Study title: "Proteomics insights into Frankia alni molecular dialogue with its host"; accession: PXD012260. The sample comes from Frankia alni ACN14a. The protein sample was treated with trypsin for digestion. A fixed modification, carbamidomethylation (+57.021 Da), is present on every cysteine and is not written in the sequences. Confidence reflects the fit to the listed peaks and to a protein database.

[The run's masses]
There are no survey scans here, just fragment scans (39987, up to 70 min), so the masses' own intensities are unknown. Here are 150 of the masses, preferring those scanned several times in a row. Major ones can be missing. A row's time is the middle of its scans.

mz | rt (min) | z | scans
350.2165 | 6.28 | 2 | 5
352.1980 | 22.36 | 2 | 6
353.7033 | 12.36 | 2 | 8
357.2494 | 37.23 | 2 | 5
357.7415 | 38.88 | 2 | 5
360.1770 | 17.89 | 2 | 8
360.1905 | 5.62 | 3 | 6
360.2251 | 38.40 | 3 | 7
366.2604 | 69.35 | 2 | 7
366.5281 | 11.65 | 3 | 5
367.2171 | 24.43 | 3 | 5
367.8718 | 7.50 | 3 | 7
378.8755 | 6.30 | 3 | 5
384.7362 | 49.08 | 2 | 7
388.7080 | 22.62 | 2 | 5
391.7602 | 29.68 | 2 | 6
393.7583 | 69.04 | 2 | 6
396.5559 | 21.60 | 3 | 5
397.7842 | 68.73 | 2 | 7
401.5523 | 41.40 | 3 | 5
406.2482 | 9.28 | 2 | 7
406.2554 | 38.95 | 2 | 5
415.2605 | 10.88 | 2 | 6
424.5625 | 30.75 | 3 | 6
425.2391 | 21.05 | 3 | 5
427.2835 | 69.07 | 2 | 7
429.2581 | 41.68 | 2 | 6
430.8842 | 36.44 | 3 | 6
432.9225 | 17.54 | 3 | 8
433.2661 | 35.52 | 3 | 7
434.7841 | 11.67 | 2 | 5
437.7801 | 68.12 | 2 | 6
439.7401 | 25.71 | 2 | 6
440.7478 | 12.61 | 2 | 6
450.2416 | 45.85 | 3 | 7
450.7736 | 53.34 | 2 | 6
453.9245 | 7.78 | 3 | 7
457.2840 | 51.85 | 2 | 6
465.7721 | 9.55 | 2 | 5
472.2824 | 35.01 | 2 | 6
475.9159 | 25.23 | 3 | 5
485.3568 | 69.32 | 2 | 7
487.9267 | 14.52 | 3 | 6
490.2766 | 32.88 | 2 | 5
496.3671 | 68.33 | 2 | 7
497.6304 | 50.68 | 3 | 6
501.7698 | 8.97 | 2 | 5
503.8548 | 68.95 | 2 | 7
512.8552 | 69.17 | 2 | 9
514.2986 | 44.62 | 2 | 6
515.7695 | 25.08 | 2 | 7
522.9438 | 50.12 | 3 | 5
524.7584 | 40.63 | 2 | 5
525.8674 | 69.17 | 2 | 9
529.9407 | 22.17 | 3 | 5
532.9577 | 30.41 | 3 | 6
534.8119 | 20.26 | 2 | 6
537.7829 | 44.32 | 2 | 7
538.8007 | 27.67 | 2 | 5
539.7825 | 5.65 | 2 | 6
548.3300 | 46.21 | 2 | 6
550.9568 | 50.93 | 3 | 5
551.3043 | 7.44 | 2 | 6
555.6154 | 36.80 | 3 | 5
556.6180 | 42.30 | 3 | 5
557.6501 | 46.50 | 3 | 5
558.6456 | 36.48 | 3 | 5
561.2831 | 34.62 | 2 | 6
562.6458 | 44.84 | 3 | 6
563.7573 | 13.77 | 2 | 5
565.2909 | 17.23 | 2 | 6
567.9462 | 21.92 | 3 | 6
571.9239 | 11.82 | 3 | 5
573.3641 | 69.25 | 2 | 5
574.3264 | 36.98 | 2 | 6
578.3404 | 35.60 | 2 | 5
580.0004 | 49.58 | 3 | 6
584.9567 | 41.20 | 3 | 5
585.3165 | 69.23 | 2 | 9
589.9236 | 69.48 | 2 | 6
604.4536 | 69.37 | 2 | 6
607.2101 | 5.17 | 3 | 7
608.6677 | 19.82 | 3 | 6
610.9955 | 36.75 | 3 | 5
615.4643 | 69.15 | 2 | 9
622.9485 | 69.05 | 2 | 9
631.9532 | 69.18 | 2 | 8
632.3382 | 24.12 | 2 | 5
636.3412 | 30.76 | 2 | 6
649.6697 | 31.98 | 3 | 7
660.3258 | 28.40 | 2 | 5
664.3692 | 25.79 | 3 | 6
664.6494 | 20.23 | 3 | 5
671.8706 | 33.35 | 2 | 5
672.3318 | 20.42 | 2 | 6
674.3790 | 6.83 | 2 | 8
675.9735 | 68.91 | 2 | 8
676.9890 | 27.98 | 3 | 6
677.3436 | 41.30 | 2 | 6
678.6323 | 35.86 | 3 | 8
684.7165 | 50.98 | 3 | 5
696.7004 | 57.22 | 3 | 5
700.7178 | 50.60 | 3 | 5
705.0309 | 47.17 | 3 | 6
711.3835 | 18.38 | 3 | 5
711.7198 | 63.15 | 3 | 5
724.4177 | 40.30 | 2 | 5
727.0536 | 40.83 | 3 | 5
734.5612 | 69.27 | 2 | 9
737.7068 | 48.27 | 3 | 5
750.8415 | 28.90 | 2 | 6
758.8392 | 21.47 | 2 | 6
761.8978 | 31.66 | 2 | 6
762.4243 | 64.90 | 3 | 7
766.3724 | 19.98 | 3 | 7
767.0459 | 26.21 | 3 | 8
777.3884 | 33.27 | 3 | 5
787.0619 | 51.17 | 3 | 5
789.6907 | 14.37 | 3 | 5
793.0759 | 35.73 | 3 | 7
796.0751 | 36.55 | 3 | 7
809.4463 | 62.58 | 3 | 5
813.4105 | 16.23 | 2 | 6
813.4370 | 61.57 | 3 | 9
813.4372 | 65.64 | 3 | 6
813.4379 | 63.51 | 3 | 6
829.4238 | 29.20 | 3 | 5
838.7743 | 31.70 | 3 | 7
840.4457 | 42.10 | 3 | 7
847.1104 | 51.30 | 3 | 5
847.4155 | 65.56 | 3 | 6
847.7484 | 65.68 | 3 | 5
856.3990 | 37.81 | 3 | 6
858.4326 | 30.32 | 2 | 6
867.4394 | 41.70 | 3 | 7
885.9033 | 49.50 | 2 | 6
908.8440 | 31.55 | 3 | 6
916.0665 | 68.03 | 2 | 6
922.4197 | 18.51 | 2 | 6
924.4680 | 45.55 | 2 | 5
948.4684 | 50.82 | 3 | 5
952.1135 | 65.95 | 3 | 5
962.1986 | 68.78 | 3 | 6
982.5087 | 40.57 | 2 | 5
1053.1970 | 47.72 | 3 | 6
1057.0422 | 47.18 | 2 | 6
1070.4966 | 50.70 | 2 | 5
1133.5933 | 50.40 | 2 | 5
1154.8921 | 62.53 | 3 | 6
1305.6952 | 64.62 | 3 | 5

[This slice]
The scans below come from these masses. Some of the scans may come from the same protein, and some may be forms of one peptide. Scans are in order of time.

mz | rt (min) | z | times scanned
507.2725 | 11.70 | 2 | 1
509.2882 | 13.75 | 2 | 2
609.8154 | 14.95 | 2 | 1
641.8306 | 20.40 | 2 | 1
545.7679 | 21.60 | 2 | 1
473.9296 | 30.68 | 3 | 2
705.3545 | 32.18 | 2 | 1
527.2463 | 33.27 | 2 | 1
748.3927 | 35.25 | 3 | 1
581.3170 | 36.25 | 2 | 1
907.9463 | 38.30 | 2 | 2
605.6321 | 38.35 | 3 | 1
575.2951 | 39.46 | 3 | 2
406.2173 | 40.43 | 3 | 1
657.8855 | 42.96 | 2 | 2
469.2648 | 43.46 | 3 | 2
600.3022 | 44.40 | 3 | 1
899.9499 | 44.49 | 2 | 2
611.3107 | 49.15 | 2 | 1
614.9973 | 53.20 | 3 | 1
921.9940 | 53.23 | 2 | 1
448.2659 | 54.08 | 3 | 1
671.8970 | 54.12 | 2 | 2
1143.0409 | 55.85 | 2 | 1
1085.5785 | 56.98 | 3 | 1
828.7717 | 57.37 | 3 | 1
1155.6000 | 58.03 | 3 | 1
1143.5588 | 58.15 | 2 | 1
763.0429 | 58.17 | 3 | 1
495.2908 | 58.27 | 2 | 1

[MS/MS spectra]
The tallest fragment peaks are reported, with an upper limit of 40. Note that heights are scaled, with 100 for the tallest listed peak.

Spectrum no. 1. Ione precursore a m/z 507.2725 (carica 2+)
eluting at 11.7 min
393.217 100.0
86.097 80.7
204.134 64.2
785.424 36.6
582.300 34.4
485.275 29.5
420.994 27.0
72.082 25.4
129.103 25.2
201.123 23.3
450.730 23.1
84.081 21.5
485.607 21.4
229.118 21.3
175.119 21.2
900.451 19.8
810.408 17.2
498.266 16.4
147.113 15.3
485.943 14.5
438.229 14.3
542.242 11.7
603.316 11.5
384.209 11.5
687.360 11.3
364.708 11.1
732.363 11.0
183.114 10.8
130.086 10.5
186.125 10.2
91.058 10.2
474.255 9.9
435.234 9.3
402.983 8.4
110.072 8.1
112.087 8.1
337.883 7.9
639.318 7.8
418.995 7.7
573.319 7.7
Peak identities: no ion series assigned
Leading candidate: unknown

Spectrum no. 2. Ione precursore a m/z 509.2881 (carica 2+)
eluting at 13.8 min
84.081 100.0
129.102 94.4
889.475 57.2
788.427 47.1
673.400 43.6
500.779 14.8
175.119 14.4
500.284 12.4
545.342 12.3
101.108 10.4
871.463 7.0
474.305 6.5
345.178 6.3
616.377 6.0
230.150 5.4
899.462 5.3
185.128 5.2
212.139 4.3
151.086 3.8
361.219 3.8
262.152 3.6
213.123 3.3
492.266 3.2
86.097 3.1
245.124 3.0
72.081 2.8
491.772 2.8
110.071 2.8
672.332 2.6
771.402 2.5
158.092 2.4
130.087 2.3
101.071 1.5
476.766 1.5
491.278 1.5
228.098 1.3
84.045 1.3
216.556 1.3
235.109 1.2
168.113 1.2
Peak identities:
175.119: y1 +R
262.152: y2 +S
361.219: y3 +V
474.305: y4 +L
545.342: y5 +A
616.377: y6 +A
673.400: y7 +G
788.427: y8 +D
889.475: y9 +T
230.150: b2 +KT
345.178: b3 +D
158.092: y1-NH3
245.124: y2-NH3
771.402: y8-NH3
871.463: y9-H2O
212.139: b2-H2O
213.123: b2-NH3
101.108: a1
500.284: precursor-H2O^2
500.779: precursor-NH3^2
185.128: AL internal
72.081: Imm-V
84.081: Imm-K-NH3
86.097: Imm-L/I
Leading candidate: KTDGAALVSR 0.99
Source protein: ABC-type Fe3+-siderophores transport system (FRAAL4168, Q0RI61)

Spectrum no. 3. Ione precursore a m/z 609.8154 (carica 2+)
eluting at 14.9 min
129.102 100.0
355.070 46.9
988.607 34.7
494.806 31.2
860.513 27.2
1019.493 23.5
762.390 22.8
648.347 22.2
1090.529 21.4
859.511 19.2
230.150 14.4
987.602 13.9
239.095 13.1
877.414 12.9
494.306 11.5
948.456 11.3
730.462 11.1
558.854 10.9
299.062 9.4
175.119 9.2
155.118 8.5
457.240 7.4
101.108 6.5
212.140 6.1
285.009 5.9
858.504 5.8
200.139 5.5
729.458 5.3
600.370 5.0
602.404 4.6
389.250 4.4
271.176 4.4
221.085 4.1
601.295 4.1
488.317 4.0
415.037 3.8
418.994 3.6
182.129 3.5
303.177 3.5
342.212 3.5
Peak identities:
175.119: y1 +R
303.177: y3 +AG
648.347: y6 +PTF
762.390: y7 +N
877.414: y8 +D
948.456: y9 +A
1019.493: y10 +A
1090.529: y11 +A
200.139: b2 +KA
271.176: b3 +A
342.212: b4 +A
457.240: b5 +D
182.129: b2-H2O
101.108: a1
601.295: precursor-NH3^2
Leading candidate: KAAADNPTFAGR 0.99
Source protein: ABC-type Fe3+-siderophores transport system (FRAAL4168, Q0RI61)
Probable second peptide in the scan: TKKEQLVLTR (2+), giving b2 230.150, y3 389.250, y4 488.317, y6 729.458, y7 858.504

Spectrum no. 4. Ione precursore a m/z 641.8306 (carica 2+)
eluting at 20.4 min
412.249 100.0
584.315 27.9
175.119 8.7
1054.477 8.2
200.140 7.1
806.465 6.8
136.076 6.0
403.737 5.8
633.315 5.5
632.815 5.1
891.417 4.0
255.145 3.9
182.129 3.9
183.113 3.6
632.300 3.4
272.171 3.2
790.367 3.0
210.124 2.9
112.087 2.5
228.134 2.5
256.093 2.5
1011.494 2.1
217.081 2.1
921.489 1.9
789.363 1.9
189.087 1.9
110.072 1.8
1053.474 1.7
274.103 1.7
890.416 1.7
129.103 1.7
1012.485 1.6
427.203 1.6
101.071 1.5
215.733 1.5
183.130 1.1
Peak identities:
175.119: y1 +R
272.171: y2 +P
412.249: y7^2
584.315: y11^2
217.081: b2 +DT
274.103: b3 +G
1011.494: b10
255.145: y2-NH3
806.465: y7-NH3
403.737: y7-NH3^2
921.489: y8-NH3
256.093: b3-H2O
189.087: a2
633.315: precursor-NH3^2
200.140: LN-CO internal
228.134: LN internal
112.087: Imm-R-NH3
Leading candidate: DTGADPARLNPR 0.99
Source protein: 3-ketoacyl-CoA thiolase (Thiolase I, acetyl-CoA transferase) (fadA, Q0RG14)

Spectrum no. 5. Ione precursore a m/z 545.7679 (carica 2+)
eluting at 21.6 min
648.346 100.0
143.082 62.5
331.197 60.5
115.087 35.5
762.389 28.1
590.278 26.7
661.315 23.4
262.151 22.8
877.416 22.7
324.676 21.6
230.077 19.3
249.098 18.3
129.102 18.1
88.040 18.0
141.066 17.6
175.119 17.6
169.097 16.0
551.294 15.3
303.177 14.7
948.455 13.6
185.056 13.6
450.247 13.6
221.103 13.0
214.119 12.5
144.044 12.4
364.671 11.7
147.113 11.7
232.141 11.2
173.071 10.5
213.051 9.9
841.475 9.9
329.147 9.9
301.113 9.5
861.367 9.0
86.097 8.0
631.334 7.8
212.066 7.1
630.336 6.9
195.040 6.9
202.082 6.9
Compared with scan 3, this peptide measures about 128.09 Da lighter. Recurring here: that scan's y1, y3, y6, y7, y8 and y9. Moved by the same mass: that scan's b3 to 143.082 (b2 here), b4 to 214.119 (b3 here), b5 to 329.147 (b4 here).
Peak identities:
175.119: y1 +R
232.141: y2 +G
303.177: y3 +A
450.247: y4 +F
551.294: y5 +T
648.346: y6 +P
324.676: y6^2
762.389: y7 +N
877.416: y8 +D
948.455: y9 +A
143.082: b2 +AA
214.119: b3 +A
329.147: b4 +D
630.336: y6-H2O
115.087: a2
202.082: DN-CO internal
230.077: DN internal
301.113: ADN internal
88.040: Imm-D
Leading candidate: AAADNPTFAGR 0.99
Source protein: ABC-type Fe3+-siderophores transport system (FRAAL4168, Q0RI61)

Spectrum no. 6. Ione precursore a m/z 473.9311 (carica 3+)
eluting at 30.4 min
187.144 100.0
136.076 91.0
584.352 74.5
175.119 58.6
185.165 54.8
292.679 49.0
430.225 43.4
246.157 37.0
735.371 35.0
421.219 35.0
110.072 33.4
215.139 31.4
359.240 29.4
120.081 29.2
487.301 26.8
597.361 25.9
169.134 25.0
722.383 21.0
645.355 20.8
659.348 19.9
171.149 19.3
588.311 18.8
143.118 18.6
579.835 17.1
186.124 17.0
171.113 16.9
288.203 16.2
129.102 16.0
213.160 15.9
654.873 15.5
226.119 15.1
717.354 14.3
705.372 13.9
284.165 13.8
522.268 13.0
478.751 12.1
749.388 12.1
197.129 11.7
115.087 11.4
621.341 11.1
Peak identities:
175.119: y1 +R
246.157: y2 +A
359.240: y3 +I
487.301: y4 +Q
584.352: y5 +P
292.679: y5^2
284.165: y5-NH3^2
136.076: Imm-Y
Leading candidate: EKTLAEYPQIAR with an M+1 precursor 0.90
Source protein: ABC-type Fe3+-siderophores transport system (FRAAL4168, Q0RI61)

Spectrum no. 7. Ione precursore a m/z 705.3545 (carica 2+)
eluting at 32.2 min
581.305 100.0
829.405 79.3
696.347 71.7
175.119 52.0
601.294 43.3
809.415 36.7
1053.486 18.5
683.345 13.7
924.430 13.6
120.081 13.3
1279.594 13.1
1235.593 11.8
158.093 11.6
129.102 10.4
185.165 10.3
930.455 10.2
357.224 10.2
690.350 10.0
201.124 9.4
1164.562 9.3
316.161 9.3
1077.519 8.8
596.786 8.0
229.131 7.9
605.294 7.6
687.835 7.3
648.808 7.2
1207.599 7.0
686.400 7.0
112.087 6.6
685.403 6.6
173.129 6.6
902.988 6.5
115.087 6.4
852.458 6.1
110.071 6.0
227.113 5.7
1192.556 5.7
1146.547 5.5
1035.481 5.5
Peak identities:
175.119: y1 +R
581.305: y5
809.415: y7 +LD
1053.486: y9 +ED
605.294: y10^2 +R
648.808: y11^2 +S
201.124: b2 +IS
357.224: b3 +R
601.294: b5 +ED
829.405: b7 +LD
930.455: b8 +T
1077.519: b9 +F
1164.562: b10 +S
1235.593: b11 +A
158.093: y1-NH3
229.131: y2-NH3
316.161: y3-NH3
1035.481: y9-H2O
1192.556: y10-NH3
596.786: y10-NH3^2
1279.594: y11-NH3
1146.547: b10-H2O
173.129: a2
1207.599: a11
696.347: precursor-H2O^2
112.087: Imm-R-NH3
120.081: Imm-F
Leading candidate: ISREDLDTFSAR 0.99
Source protein: 3-ketoacyl-CoA thiolase (Thiolase I, acetyl-CoA transferase) (fadA, Q0RG14)

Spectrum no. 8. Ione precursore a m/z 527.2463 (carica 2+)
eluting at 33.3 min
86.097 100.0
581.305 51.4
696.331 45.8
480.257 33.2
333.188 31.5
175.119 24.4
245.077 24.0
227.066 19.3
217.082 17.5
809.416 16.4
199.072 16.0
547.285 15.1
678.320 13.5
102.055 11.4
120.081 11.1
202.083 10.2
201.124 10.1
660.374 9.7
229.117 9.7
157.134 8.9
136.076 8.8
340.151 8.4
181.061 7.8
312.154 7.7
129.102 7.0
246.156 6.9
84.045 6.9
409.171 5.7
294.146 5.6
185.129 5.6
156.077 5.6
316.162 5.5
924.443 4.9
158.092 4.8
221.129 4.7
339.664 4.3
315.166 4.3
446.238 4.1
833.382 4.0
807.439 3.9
Against scan 7, this peptide measures about 356.22 Da lighter. Shared peaks include that scan's y1, y5 and y7. Moved by the same mass: scan 7's b5 to 245.077 (b2 here).
Peak identities:
175.119: y1 +R
246.156: y2 +A
333.188: y3 +S
480.257: y4 +F
581.305: y5 +T
696.331: y6 +D
809.416: y7 +L
924.443: y8 +D
245.077: b2 +ED
158.092: y1-NH3
316.162: y3-NH3
678.320: y6-H2O
339.664: y6-H2O^2
227.066: b2-H2O
340.151: b3-H2O
102.055: a1
217.082: a2
201.124: DL-CO internal
229.117: DL internal
84.045: Imm-E-H2O
86.097: Imm-L/I
120.081: Imm-F
Leading candidate: EDLDTFSAR 0.99
Source protein: 3-ketoacyl-CoA thiolase (Thiolase I, acetyl-CoA transferase) (fadA, Q0RG14)

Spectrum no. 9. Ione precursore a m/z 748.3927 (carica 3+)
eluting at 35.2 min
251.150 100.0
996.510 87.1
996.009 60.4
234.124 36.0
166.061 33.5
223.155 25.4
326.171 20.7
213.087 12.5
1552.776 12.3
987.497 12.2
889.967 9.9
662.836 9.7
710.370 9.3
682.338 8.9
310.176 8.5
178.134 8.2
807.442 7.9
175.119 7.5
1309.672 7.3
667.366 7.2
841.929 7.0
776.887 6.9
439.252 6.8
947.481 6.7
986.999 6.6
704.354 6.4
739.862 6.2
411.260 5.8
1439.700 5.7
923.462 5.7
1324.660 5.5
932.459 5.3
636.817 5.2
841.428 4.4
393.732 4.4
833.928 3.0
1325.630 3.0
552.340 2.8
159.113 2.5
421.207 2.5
Peak identities:
310.176: y2 +YK
682.338: y5 +KDE
1324.660: y11
662.836: y11^2
1439.700: y12 +D
1552.776: y13 +L
776.887: y13^2
889.967: y15^2 +LI
947.481: y16^2 +D
996.009: y17^2 +P
251.150: b2 +LH
421.207: y3-H2O
986.999: y17-H2O^2
987.497: y17-NH3^2
223.155: a2
213.087: PD internal
326.171: PDL internal
439.252: PDLI internal
552.340: PDLIL internal
667.366: PDLILD internal
996.510: y17^2 iso1
Leading candidate: LHPDLILDVQSRGDKDEYK with an M+2 precursor 0.90
Source protein: ABC-type Fe3+-siderophores transport system (FRAAL4168, Q0RI61)

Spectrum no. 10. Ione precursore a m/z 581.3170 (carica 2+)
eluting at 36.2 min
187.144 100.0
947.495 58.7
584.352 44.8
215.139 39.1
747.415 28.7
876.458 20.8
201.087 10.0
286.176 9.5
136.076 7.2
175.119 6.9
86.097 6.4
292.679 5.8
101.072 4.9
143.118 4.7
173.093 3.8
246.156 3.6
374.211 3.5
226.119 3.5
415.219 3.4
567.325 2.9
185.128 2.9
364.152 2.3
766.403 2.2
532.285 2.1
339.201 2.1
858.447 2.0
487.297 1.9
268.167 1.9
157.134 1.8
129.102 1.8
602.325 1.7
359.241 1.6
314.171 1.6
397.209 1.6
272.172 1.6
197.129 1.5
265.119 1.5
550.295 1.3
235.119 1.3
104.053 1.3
Peak identities:
175.119: y1 +R
246.156: y2 +A
359.241: y3 +I
487.297: y4 +Q
584.352: y5 +P
292.679: y5^2
747.415: y6 +Y
374.211: y6^2
876.458: y7 +E
947.495: y8 +A
215.139: b2 +TL
286.176: b3 +A
415.219: b4 +E
567.325: y5-NH3
858.447: y7-H2O
197.129: b2-H2O
268.167: b3-H2O
397.209: b4-H2O
187.144: a2
157.134: LA-CO internal
173.093: AE-CO internal
185.128: LA internal
201.087: AE internal
226.119: PQ internal
314.171: LAE internal
339.201: PQI internal
364.152: AEY internal
86.097: Imm-L/I
101.072: Imm-Q
136.076: Imm-Y
Leading candidate: TLAEYPQIAR 0.99
Source protein: ABC-type Fe3+-siderophores transport system (FRAAL4168, Q0RI61)

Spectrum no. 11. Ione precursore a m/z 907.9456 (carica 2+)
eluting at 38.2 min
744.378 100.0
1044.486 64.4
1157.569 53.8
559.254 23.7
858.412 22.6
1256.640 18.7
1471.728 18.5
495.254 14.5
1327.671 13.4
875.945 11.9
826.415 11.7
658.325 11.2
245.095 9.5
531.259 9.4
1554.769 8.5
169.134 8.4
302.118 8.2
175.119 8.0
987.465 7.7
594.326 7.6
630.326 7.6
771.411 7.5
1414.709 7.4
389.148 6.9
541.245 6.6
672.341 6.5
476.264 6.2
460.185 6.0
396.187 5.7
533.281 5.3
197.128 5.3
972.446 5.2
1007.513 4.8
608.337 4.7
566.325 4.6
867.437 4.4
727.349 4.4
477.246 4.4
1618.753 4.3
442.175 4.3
Peak identities:
175.119: y1 +R
476.264: y4 +PGF
533.281: y5 +G
744.378: y7 +PN
987.465: y9 +QD
1044.486: y10 +G
1157.569: y11 +I
1256.640: y12 +V
1327.671: y13 +A
1414.709: y14 +S
1471.728: y15 +G
1618.753: y16 +M(ox)
858.412: y17^2 +P
197.128: b2 +VP
559.254: b6
658.325: b7 +V
771.411: b8 +I
727.349: y7-NH3
1554.769: y16-CH4SO
826.415: y17-CH4SO^2
495.254: b6-CH4SO
541.245: b6-H2O
594.326: b7-CH4SO
1007.513: b11-CH4SO
169.134: a2
531.259: a6
630.326: a7
875.945: precursor-CH4SO^2
245.095: PM(ox) internal
302.118: PM(ox)G internal
389.148: PM(ox)GS internal
460.185: PM(ox)GSA internal
Leading candidate: VPM(ox)GSAVIGQDPNGPGFR 0.99
Source protein: 3-ketoacyl-CoA thiolase (Thiolase I, acetyl-CoA transferase) (fadA, Q0RG14)

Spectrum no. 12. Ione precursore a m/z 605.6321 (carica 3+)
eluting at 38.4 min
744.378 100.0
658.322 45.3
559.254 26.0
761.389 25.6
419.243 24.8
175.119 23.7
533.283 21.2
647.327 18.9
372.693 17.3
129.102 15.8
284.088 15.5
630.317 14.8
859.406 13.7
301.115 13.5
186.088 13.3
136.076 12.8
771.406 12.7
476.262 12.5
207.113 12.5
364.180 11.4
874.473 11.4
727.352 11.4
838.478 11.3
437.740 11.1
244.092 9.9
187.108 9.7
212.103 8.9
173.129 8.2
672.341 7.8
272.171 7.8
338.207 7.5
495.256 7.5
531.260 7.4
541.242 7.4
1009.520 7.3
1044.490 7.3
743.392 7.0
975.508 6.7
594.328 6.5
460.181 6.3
The same neutral mass as scan 11, in a different charge state and at about the same time. Shared peaks include scan 11's b6, b7, b8, y1, y4, y5, y7 and y10.
Peak identities:
175.119: y1 +R
476.262: y4 +PGF
533.283: y5 +G
647.327: y6 +N
744.378: y7 +P
372.693: y7^2
859.406: y8 +D
1044.490: y10 +GQ
559.254: b6
658.322: b7 +V
771.406: b8 +I
727.352: y7-NH3
364.180: y7-NH3^2
495.256: b6-CH4SO
541.242: b6-H2O
594.328: b7-CH4SO
531.260: a6
186.088: GQ internal
212.103: PN internal
244.092: QD internal
301.115: GQD internal
Leading candidate: VPM(ox)GSAVIGQDPNGPGFR 0.99
Source protein: 3-ketoacyl-CoA thiolase (Thiolase I, acetyl-CoA transferase) (fadA, Q0RG14)

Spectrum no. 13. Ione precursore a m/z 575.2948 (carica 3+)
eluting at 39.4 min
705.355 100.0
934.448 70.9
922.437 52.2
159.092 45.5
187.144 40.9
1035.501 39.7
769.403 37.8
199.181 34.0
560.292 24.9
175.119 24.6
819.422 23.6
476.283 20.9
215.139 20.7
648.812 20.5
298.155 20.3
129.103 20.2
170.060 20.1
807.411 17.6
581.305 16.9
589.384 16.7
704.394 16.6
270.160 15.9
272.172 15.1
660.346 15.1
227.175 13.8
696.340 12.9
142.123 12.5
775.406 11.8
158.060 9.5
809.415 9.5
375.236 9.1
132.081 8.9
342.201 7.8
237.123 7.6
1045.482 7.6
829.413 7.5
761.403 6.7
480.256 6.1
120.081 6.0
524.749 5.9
Relative to scan 7, this peptide measures about 314.17 Da heavier. The peaks in common include that scan's y1, y5, y7 and y11^2.
Peak identities:
175.119: y1 +R
480.256: y4 +FSA
581.305: y5 +T
809.415: y7 +LD
648.812: y11^2
705.355: y12^2 +I
769.403: y13^2 +K
298.155: b2-NH3
120.081: Imm-F
159.092: Imm-W
Leading candidate: WKISREDLDTFSAR 0.99
Source protein: 3-ketoacyl-CoA thiolase (Thiolase I, acetyl-CoA transferase) (fadA, Q0RG14)

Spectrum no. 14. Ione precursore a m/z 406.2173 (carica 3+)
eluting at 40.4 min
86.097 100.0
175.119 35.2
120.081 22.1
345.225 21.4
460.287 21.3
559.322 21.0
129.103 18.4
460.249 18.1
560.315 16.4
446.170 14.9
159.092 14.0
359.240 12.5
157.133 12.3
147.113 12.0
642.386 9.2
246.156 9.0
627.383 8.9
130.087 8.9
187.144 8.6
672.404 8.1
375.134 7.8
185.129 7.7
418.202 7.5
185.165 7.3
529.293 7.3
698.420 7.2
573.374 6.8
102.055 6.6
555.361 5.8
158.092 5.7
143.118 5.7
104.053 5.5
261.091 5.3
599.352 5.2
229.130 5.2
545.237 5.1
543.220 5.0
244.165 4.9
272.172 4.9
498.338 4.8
Peak identities:
175.119: y1 +R
345.225: y3 +AV
460.249: y4 +D
559.322: y5 +V
672.404: y6 +I
261.091: b2 +ME
375.134: b3 +N
446.170: b4 +A
545.237: b5 +V
158.092: y1-NH3
86.097: Imm-L/I
102.055: Imm-E
104.053: Imm-M
Leading candidate: MENAVIVDAVR 0.99
Source protein: 3-ketoacyl-CoA thiolase (Thiolase I, acetyl-CoA transferase) (fadA, Q0RG14)
Probable second peptide in the scan: KVTAELLTLAR (3+), giving y2 246.156, y3 359.240, y4 460.287, y5 573.374, b6 642.386

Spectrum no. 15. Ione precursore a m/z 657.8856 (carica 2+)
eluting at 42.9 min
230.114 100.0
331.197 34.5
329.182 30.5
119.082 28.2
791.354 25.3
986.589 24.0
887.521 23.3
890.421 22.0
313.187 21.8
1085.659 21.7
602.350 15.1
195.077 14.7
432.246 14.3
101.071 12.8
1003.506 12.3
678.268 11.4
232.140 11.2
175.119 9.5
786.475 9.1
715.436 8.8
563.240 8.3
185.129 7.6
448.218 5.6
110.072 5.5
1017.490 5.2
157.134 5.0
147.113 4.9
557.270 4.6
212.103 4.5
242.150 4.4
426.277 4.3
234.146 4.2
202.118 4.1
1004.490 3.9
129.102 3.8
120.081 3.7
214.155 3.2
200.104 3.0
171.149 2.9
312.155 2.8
Peak identities:
147.113: y1 +K
234.146: y2 +S
331.197: y3 +P
432.246: y4 +T
602.350: y6 +GL
715.436: y7 +L
786.475: y8 +A
887.521: y9 +T
986.589: y10 +V
1085.659: y11 +V
230.114: b2 +TQ
329.182: b3 +V
129.102: y1-H2O
313.187: y3-H2O
212.103: b2-H2O
312.155: b3-NH3
202.118: a2
242.150: ALG internal
101.071: Imm-Q
Leading candidate: TQVVTALGLTPSK 0.99
Source protein: ABC-type Fe3+-siderophores transport system (FRAAL4168, Q0RI61)
Probable second peptide in the scan: LAQLVLDDTDGR (2+), giving y1 175.119, b2 185.129, y2 232.140, y4 448.218, y5 563.240, y6 678.268, y7 791.354, y8 890.421, y9 1003.506

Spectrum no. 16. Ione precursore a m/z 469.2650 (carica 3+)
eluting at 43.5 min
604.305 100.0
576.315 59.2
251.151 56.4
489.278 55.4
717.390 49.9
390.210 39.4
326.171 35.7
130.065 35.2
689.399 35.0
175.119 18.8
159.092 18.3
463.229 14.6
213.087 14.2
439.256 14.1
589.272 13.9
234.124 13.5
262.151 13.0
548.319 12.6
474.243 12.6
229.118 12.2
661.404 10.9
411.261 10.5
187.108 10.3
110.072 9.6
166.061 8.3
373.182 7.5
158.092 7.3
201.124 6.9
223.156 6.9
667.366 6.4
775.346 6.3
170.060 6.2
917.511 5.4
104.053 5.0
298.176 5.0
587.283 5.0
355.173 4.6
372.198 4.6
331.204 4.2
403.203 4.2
Peak identities:
175.119: y1 +R
262.151: y2 +S
390.210: y3 +Q
489.278: y4 +V
604.305: y5 +D
717.390: y6 +L
251.151: b2 +LH
463.229: b4 +PD
576.315: b5 +L
689.399: b6 +I
917.511: b8 +LD
158.092: y1-NH3
372.198: y3-H2O
373.182: y3-NH3
587.283: y5-NH3
223.156: a2
548.319: a5
661.404: a6
201.124: DL-CO internal
213.087: PD internal
229.118: DL internal
326.171: PDL internal
439.256: PDLI internal
667.366: PDLILD internal
110.072: Imm-H
Leading candidate: LHPDLILDVQSR 0.99
Source protein: ABC-type Fe3+-siderophores transport system (FRAAL4168, Q0RI61)

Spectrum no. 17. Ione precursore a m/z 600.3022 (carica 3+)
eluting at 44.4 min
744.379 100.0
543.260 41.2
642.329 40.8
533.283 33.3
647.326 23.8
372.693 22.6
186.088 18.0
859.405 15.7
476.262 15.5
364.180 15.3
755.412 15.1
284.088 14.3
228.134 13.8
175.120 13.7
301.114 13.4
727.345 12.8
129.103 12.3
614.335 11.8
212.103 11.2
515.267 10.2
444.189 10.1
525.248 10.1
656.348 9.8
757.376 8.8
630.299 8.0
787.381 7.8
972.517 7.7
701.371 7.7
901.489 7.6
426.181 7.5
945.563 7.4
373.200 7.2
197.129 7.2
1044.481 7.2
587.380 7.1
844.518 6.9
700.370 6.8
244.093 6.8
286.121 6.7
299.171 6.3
Compared with scan 12, the neutral mass is about 15.99 Da lighter. Shared peaks include that scan's y1, y4, y5, y6, y7, y7^2, y8 and y10. Moved by the same mass: scan 12's b6 to 543.260, b7 to 642.329, b8 to 755.412.
Peak identities:
175.120: y1 +R
476.262: y4 +PGF
533.283: y5 +G
647.326: y6 +N
744.379: y7 +P
372.693: y7^2
859.405: y8 +D
1044.481: y10 +GQ
197.129: b2 +VP
543.260: b6
642.329: b7 +V
755.412: b8 +I
630.299: y6-NH3
364.180: y7-NH3^2
525.248: b6-H2O
515.267: a6
614.335: a7
186.088: GQ internal
212.103: PN internal
244.093: QD internal
286.121: PMG internal
299.171: IGQ internal
301.114: GQD internal
444.189: PMGSA internal
Leading candidate: VPMGSAVIGQDPNGPGFR 0.99
Source protein: 3-ketoacyl-CoA thiolase (Thiolase I, acetyl-CoA transferase) (fadA, Q0RG14)
Probable second peptide in the scan: LKDEDGVVTGTVIEVVK (3+), giving y5 587.380, b7 757.376, y8 844.518, y9 945.563

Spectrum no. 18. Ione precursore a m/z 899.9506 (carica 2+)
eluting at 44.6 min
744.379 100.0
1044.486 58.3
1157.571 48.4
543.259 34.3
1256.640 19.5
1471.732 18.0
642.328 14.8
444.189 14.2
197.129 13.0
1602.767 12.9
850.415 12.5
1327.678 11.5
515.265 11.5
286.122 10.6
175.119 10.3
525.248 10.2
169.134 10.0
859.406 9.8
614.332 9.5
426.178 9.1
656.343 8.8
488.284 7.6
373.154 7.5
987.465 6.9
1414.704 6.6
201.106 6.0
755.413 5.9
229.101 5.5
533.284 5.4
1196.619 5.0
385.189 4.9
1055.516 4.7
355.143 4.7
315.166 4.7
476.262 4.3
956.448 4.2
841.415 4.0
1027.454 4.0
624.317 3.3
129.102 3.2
The same neutral mass as scan 17, at another charge and at about the same time. The peaks in common include that scan's b7, b8, y1, y4, y5, y7, y8 and y10.
Peak identities:
175.119: y1 +R
476.262: y4 +PGF
533.284: y5 +G
744.379: y7 +PN
859.406: y8 +D
987.465: y9 +Q
1044.486: y10 +G
1157.571: y11 +I
1256.640: y12 +V
1327.678: y13 +A
1414.704: y14 +S
1471.732: y15 +G
1602.767: y16 +M
850.415: y17^2 +P
197.129: b2 +VP
385.189: b4 +MG
543.259: b6 +SA
642.328: b7 +V
755.413: b8 +I
1055.516: b11 +GQD
1027.454: y10-NH3
841.415: y17-H2O^2
525.248: b6-H2O
624.317: b7-H2O
169.134: a2
515.265: a6
614.332: a7
201.106: PM-CO internal
229.101: PM internal
286.122: PMG internal
315.166: GSAV internal
373.154: PMGS internal
444.189: PMGSA internal
Leading candidate: VPMGSAVIGQDPNGPGFR 0.99
Source protein: 3-ketoacyl-CoA thiolase (Thiolase I, acetyl-CoA transferase) (fadA, Q0RG14)

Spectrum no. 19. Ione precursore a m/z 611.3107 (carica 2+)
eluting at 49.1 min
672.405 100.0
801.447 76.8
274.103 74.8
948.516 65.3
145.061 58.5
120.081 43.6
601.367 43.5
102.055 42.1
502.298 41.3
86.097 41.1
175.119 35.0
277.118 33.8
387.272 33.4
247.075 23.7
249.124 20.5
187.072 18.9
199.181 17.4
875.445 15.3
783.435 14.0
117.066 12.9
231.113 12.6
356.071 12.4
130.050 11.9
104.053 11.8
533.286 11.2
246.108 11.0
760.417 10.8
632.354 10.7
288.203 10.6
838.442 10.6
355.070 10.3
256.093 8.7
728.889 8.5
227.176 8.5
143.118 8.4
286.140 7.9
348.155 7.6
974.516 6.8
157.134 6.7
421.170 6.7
Peak identities:
175.119: y1 +R
288.203: y2 +L
387.272: y3 +V
502.298: y4 +D
601.367: y5 +V
672.405: y6 +A
801.447: y7 +E
948.516: y8 +F
145.061: b2 +SG
274.103: b3 +E
421.170: b4 +F
783.435: y7-H2O
256.093: b3-H2O
117.066: a2
246.108: a3
187.072: GE internal
249.124: EF-CO internal
277.118: EF internal
286.140: AVD internal
348.155: FEA internal
86.097: Imm-L/I
102.055: Imm-E
120.081: Imm-F
Leading candidate: SGEFEAVDVLR 0.99
Source protein: Bacterioferritin (bfrA, Q70Z03)

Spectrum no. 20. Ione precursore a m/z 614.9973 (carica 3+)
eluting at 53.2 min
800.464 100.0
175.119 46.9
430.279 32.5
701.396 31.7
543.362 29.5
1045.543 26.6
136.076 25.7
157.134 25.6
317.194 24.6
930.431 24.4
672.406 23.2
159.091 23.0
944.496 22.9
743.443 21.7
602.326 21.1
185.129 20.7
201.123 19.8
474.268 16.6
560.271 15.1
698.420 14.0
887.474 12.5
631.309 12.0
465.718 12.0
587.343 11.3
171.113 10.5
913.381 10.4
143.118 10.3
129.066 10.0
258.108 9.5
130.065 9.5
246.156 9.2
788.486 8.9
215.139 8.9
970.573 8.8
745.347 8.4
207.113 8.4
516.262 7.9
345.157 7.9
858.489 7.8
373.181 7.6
Peak identities:
175.119: y1 +R
246.156: y2 +A
317.194: y3 +A
430.279: y4 +I
543.362: y5 +L
672.406: y6 +E
743.443: y7 +A
800.464: y8 +G
970.573: y10 +GI
560.271: b5
631.309: b6 +A
745.347: b7 +N
930.431: b9 +QG
129.066: GA internal
143.118: GL-CO internal
157.134: LA-CO internal
171.113: GL internal
185.129: LA internal
258.108: GAE internal
136.076: Imm-Y
Leading candidate: YPEGLANQGIGAELIAAR 0.99
Source protein: 3-ketoacyl-CoA thiolase (Thiolase I, acetyl-CoA transferase) (fadA, Q0RG14)

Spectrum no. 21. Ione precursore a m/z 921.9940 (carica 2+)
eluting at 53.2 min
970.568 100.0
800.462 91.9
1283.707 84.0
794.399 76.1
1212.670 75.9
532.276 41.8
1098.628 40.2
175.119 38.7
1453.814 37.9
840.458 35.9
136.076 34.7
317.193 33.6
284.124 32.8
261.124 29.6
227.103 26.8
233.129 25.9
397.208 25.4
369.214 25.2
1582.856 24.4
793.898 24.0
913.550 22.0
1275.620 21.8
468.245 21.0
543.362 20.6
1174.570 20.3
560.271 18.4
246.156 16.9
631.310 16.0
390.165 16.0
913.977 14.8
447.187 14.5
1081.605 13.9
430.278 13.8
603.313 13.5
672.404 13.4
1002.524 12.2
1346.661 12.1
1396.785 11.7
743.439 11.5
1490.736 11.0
Same neutral mass as scan 20, in a different charge state and at about the same time. Shared peaks include that scan's y2, y3, y4, y5, y6, y7, y8 and y10.
Peak identities:
175.119: y1 +R
246.156: y2 +A
317.193: y3 +A
430.278: y4 +I
543.362: y5 +L
672.404: y6 +E
743.439: y7 +A
800.462: y8 +G
913.550: y9 +I
970.568: y10 +G
1098.628: y11 +Q
1212.670: y12 +N
1283.707: y13 +A
1396.785: y14 +L
1453.814: y15 +G
1582.856: y16 +E
840.458: y17^2 +P
261.124: b2 +YP
390.165: b3 +E
447.187: b4 +G
560.271: b5 +L
631.310: b6 +A
1081.605: y11-NH3
233.129: a2
532.276: a5
603.313: a6
227.103: PE internal
284.124: PEG internal
397.208: PEGL internal
468.245: PEGLA internal
136.076: Imm-Y
Leading candidate: YPEGLANQGIGAELIAAR 0.90
Source protein: 3-ketoacyl-CoA thiolase (Thiolase I, acetyl-CoA transferase) (fadA, Q0RG14)
Probable second peptide in the scan: SFYTATGDSAAADLLADR (2+), giving y10 1002.524, y12 1174.570, y13 1275.620, y14 1346.661

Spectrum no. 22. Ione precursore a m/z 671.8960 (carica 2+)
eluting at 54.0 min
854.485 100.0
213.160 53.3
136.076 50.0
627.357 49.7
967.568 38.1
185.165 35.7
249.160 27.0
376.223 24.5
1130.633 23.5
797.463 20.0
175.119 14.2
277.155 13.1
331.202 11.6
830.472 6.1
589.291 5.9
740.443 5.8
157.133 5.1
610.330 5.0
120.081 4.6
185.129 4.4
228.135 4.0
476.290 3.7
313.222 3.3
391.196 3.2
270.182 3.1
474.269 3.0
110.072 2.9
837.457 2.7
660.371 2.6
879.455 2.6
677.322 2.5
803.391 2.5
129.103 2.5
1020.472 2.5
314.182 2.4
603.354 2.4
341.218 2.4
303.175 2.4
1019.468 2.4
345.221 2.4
Peak identities:
175.119: y1 +R
303.175: y2 +Q
627.357: y5 +PNL
740.443: y6 +L
797.463: y7 +G
854.485: y8 +G
967.568: y9 +L
1130.633: y10 +Y
213.160: b2 +VL
376.223: b3 +Y
603.354: b6 +LGG
610.330: y5-NH3
837.457: y8-NH3
185.165: a2
228.135: NL internal
249.160: LY-CO internal
277.155: LY internal
341.218: LGGL internal
391.196: YLGG internal
136.076: Imm-Y
Leading candidate: VLYLGGLPNLQR 0.99
Source protein: Bacterioferritin (bfrA, Q70Z03)

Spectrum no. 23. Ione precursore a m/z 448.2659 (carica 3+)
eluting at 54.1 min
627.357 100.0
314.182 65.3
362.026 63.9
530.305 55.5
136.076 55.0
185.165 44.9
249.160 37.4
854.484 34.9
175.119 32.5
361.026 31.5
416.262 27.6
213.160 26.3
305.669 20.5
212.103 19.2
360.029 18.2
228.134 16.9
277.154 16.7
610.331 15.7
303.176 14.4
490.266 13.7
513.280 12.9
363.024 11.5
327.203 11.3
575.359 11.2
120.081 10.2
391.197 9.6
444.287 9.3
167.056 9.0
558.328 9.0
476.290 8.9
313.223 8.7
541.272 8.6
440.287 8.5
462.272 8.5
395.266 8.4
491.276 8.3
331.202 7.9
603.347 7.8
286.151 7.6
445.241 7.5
Same neutral mass as scan 22, at another charge and at about the same time. Recurring here: that scan's b2, b6, y1, y2, y5 and y8.
Peak identities:
175.119: y1 +R
303.176: y2 +Q
416.262: y3 +L
530.305: y4 +N
627.357: y5 +P
314.182: y5^2
854.484: y8 +GGL
213.160: b2 +VL
603.347: b6
286.151: y2-NH3
513.280: y4-NH3
610.331: y5-NH3
305.669: y5-NH3^2
185.165: a2
575.359: a6
212.103: PN internal
228.134: NL internal
249.160: LY-CO internal
277.154: LY internal
391.197: YLGG internal
136.076: Imm-Y
Leading candidate: VLYLGGLPNLQR 0.99
Source protein: Bacterioferritin (bfrA, Q70Z03)

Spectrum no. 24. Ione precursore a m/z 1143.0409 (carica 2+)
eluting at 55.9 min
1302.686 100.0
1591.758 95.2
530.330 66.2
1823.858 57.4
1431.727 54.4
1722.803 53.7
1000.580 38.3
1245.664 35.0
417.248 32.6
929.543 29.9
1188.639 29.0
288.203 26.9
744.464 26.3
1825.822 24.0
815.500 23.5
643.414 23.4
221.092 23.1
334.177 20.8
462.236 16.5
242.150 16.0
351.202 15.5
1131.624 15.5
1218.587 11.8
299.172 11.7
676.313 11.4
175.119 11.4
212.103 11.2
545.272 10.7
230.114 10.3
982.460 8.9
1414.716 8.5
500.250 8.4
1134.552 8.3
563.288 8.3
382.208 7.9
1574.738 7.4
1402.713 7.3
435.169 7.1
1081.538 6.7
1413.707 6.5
Peak identities:
288.203: y2 +RL
417.248: y3 +E
530.330: y4 +I
643.414: y5 +I
744.464: y6 +T
815.500: y7 +A
929.543: y8 +N
1000.580: y9 +A
1131.624: y10 +M
1188.639: y11 +G
1245.664: y12 +G
1302.686: y13 +G
1431.727: y14 +E
1591.758: y15 +C
1722.803: y16 +M
1823.858: y17 +T
221.092: b2 +YG
334.177: b3 +L
462.236: b4 +Q
563.288: b5 +T
1413.707: y14-H2O
1574.738: y15-NH3
545.272: b5-H2O
676.313: b6-H2O
212.103: QT-H2O internal
230.114: QT internal
242.150: LQ internal
299.172: GLQ internal
1414.716: y14-H2O iso1
Leading candidate: YGLQTMCEGGGMANATIIERL 0.99
Source protein: 3-ketoacyl-CoA thiolase (Thiolase I, acetyl-CoA transferase) (fadA, Q0RG14)

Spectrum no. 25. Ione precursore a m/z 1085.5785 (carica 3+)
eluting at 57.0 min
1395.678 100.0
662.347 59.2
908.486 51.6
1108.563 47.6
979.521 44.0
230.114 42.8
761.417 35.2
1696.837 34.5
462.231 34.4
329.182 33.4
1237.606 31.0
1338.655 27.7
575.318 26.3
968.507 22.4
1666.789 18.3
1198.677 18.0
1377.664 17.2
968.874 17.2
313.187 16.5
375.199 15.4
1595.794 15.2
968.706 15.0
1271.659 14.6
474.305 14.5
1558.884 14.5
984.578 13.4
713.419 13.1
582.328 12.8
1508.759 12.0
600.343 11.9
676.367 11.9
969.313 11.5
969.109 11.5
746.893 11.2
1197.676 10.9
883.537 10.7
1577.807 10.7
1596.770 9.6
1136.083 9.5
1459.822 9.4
Peak identities:
375.199: y3 +AER
462.231: y4 +S
575.318: y5 +L
662.347: y6 +S
761.417: y7 +V
908.486: y8 +F
979.521: y9 +A
1108.563: y10 +E
1237.606: y11 +E
1338.655: y12 +T
1395.678: y13 +G
1508.759: y14 +L
1595.794: y15 +S
1696.837: y16 +T
1136.083: y21^2
1271.659: y24^2 +GLT
230.114: b2 +TQ
329.182: b3 +V
600.343: b6 +VTA
713.419: b7 +L
984.578: b10 +GLT
1459.822: b14
1558.884: b15 +V
1377.664: y13-H2O
582.328: b6-H2O
313.187: PSK internal
676.367: PSKYVT internal
Leading candidate: TQVVTALGLTPSKYVTSLGTEEAFVSLSAER 0.99
Source protein: ABC-type Fe3+-siderophores transport system (FRAAL4168, Q0RI61)

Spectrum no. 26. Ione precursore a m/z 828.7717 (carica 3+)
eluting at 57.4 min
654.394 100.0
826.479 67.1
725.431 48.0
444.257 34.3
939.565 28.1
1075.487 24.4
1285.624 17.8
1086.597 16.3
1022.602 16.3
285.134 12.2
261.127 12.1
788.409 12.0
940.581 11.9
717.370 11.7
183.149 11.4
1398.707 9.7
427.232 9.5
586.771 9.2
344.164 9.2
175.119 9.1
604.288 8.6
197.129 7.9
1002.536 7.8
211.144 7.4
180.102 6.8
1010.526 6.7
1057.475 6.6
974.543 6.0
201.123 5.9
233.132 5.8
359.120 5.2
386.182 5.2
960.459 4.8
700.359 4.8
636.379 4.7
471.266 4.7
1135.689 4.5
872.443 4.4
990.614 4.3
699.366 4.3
Peak identities:
175.119: y1 +R
444.257: y4 +PAT
654.394: y6 +PI
725.431: y7 +A
826.479: y8 +T
939.565: y9 +L
1086.597: y10 +M(ox)
285.134: b2 +FH
386.182: b3 +T
604.288: b5 +FA
717.370: b6 +L
788.409: b7 +A
960.459: b9 +GD
1075.487: b10 +D
586.771: b11^2 +P
1285.624: b12 +L
1398.707: b13 +L
427.232: y4-NH3
636.379: y6-H2O
1022.602: y10-CH4SO
1135.689: y11-CH4SO
699.366: b6-H2O
1057.475: b10-H2O
183.149: PL-CO internal
211.144: PL internal
233.132: LM(ox)-CO internal
261.127: LM(ox) internal
359.120: AGDD internal
471.266: PLLM(ox) internal
Leading candidate: FHTFALAGDDPLLM(ox)LTAPIPATR 0.99
Source protein: 3-ketoacyl-CoA thiolase (Thiolase I, acetyl-CoA transferase) (fadA, Q0RG14)

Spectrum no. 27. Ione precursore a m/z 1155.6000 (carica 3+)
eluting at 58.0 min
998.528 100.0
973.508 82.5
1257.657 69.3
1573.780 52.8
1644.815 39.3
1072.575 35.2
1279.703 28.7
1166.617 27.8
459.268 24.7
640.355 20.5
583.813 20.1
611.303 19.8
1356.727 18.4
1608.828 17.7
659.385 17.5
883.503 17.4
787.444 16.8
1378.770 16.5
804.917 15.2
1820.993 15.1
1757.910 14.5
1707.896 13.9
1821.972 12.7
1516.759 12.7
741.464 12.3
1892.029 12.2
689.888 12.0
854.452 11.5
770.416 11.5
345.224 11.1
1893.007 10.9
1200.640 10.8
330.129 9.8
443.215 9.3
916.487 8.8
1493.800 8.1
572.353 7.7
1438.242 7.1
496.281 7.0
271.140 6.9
Peak identities:
345.224: y3 +IGR
459.268: y4 +N
572.353: y5 +L
659.385: y6 +S
787.444: y7 +Q
916.487: y8 +E
973.508: y9 +G
1072.575: y10 +V
1200.640: y11 +Q
1257.657: y12 +G
1356.727: y13 +V
1516.759: y14 +C
1573.780: y15 +G
1644.815: y16 +A
1757.910: y17 +I
770.416: b7
883.503: b8 +L
998.528: b9 +D
1166.617: b11 +PA
583.813: b11^2
1279.703: b12 +L
640.355: b12^2
1378.770: b13 +V
689.888: b13^2
1493.800: b14 +D
1608.828: b15 +D
804.917: b15^2
1707.896: b16 +V
854.452: b16^2
1820.993: b17 +I
1892.029: b18 +A
330.129: VDD internal
443.215: LVDD internal
496.281: PALVD internal
611.303: PALVDD internal
Leading candidate: ALVTRNDLDPALVDDVIAGCVGQVGEQSLNIGR 0.99
Source protein: 3-ketoacyl-CoA thiolase (Thiolase I, acetyl-CoA transferase) (fadA, Q0RG14)

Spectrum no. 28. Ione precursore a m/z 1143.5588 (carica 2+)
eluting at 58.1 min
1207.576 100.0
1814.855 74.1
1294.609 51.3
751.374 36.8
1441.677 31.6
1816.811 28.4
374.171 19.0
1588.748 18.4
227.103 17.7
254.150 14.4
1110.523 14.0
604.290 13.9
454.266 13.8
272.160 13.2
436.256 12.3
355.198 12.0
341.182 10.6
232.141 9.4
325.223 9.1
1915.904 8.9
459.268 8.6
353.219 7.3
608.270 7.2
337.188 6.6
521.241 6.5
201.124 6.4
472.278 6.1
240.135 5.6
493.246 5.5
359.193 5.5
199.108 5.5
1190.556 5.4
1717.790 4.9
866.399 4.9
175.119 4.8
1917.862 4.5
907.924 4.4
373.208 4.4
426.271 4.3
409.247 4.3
Peak identities:
175.119: y1 +R
232.141: y2 +G
459.268: y4 +QV
751.374: y6 +YE
866.399: y7 +D
1110.523: y9 +PF
1207.576: y10 +P
604.290: y10^2
1294.609: y11 +S
1441.677: y12 +F
1588.748: y13 +F
1717.790: y14 +E
1814.855: y15 +P
907.924: y15^2
1915.904: y16 +T
272.160: b3 +LGT
472.278: b5 +VT
1190.556: y10-NH3
254.150: b3-H2O
353.219: b4-H2O
454.266: b5-H2O
199.108: TP internal
201.124: TV internal
227.103: PE internal
359.193: GTVT internal
374.171: PEF internal
521.241: PEFF internal
608.270: PEFFS internal
Leading candidate: LGTVTPEFFSPPFDYEQVGR 0.99
Source protein: ABC-type Fe3+-siderophores transport system (FRAAL4168, Q0RI61)

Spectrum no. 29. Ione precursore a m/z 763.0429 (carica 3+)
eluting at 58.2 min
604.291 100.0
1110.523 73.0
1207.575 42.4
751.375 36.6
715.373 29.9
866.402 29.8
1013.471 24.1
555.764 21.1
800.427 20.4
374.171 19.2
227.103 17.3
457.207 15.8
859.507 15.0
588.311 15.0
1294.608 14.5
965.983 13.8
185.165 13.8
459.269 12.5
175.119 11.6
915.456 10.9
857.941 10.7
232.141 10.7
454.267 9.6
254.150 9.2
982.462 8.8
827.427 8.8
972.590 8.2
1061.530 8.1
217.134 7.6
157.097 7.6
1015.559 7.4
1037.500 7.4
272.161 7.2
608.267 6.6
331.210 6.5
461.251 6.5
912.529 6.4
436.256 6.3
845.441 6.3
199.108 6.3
Peak identities:
175.119: y1 +R
232.141: y2 +G
331.210: y3 +V
459.269: y4 +Q
588.311: y5 +E
751.375: y6 +Y
866.402: y7 +D
1013.471: y8 +F
1110.523: y9 +P
555.764: y9^2
1207.575: y10 +P
604.291: y10^2
1294.608: y11 +S
272.161: b3 +LGT
845.441: b8
254.150: b3-H2O
454.267: b5-H2O
827.427: b8-H2O
1061.530: b10-H2O
157.097: VG internal
199.108: TP internal
227.103: PE internal
374.171: PEF internal
457.207: PPFD internal
Leading candidate: LGTVTPEFFSPPFDYEQVGR with an M+1 precursor 0.99
Source protein: ABC-type Fe3+-siderophores transport system (FRAAL4168, Q0RI61)

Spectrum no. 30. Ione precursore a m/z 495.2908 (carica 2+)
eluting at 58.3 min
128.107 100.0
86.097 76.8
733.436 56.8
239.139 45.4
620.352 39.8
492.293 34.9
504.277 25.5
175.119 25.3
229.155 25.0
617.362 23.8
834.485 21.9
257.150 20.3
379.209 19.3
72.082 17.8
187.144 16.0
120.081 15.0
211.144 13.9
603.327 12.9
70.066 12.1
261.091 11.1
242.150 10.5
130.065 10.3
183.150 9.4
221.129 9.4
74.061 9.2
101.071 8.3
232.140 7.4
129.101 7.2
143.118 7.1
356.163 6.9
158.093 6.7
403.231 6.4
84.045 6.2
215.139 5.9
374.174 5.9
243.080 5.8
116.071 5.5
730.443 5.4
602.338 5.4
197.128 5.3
Peak identities: no ion series assigned
Leading candidate: unknown

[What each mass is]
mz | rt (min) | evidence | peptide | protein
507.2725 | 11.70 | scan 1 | no label | -
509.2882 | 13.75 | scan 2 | KTDGAALVSR | ABC-type Fe3+-siderophores transport system (Q0RI61)
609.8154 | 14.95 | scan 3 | KAAADNPTFAGR | ABC-type Fe3+-siderophores transport system (Q0RI61)
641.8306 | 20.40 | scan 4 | DTGADPARLNPR | fadA
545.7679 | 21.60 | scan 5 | AAADNPTFAGR | ABC-type Fe3+-siderophores transport system (Q0RI61)
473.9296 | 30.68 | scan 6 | EKTLAEYPQIAR with an M+1 precursor | ABC-type Fe3+-siderophores transport system (Q0RI61)
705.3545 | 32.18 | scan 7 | ISREDLDTFSAR | fadA
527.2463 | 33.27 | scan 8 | EDLDTFSAR | fadA
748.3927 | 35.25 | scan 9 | LHPDLILDVQSRGDKDEYK with an M+2 precursor | ABC-type Fe3+-siderophores transport system (Q0RI61)
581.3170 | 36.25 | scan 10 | TLAEYPQIAR | ABC-type Fe3+-siderophores transport system (Q0RI61)
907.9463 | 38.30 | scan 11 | VPM(ox)GSAVIGQDPNGPGFR | fadA
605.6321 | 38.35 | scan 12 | VPM(ox)GSAVIGQDPNGPGFR | fadA
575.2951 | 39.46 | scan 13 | WKISREDLDTFSAR | fadA
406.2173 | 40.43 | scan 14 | MENAVIVDAVR | fadA
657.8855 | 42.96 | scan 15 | TQVVTALGLTPSK | ABC-type Fe3+-siderophores transport system (Q0RI61)
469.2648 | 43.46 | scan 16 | LHPDLILDVQSR | ABC-type Fe3+-siderophores transport system (Q0RI61)
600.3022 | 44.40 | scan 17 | VPMGSAVIGQDPNGPGFR | fadA
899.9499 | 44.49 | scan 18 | VPMGSAVIGQDPNGPGFR | fadA
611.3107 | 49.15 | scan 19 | SGEFEAVDVLR | bfrA
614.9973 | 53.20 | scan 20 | YPEGLANQGIGAELIAAR | fadA
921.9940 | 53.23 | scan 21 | YPEGLANQGIGAELIAAR | fadA
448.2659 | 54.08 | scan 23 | VLYLGGLPNLQR | bfrA
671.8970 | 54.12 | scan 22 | VLYLGGLPNLQR | bfrA
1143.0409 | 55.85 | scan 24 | YGLQTMCEGGGMANATIIERL | fadA
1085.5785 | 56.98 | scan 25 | TQVVTALGLTPSKYVTSLGTEEAFVSLSAER | ABC-type Fe3+-siderophores transport system (Q0RI61)
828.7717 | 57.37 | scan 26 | FHTFALAGDDPLLM(ox)LTAPIPATR | fadA
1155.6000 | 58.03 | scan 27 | ALVTRNDLDPALVDDVIAGCVGQVGEQSLNIGR | fadA
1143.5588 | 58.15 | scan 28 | LGTVTPEFFSPPFDYEQVGR | ABC-type Fe3+-siderophores transport system (Q0RI61)
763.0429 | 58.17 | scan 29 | LGTVTPEFFSPPFDYEQVGR with an M+1 precursor | ABC-type Fe3+-siderophores transport system (Q0RI61)
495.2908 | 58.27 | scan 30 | no label | -

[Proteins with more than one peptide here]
- Scans 2, 3, 5, 6, 9, 10, 15, 16, 25, 28 and 29: 10 peptides of ABC-type Fe3+-siderophores transport system (FRAAL4168, Q0RI61). These scans cover residues 50-88, 124-133, 140-151, 173-203 and 223-234 of its 278 residues.
- Scans 4, 7, 8, 11, 12, 13, 14, 17, 18, 20, 21, 24, 26 and 27: 10 peptides of 3-ketoacyl-CoA thiolase (Thiolase I, acetyl-CoA transferase) (fadA, Q0RG14). These scans cover residues 1-11, 38-70, 124-141, 144-175, 280-302, 334-345 and 377-397 of its 397 residues.
- Scans 19, 22 and 23: 2 peptides of Bacterioferritin (bfrA, Q70Z03). These scans cover residues 64-75 and 94-104 of its 160 residues.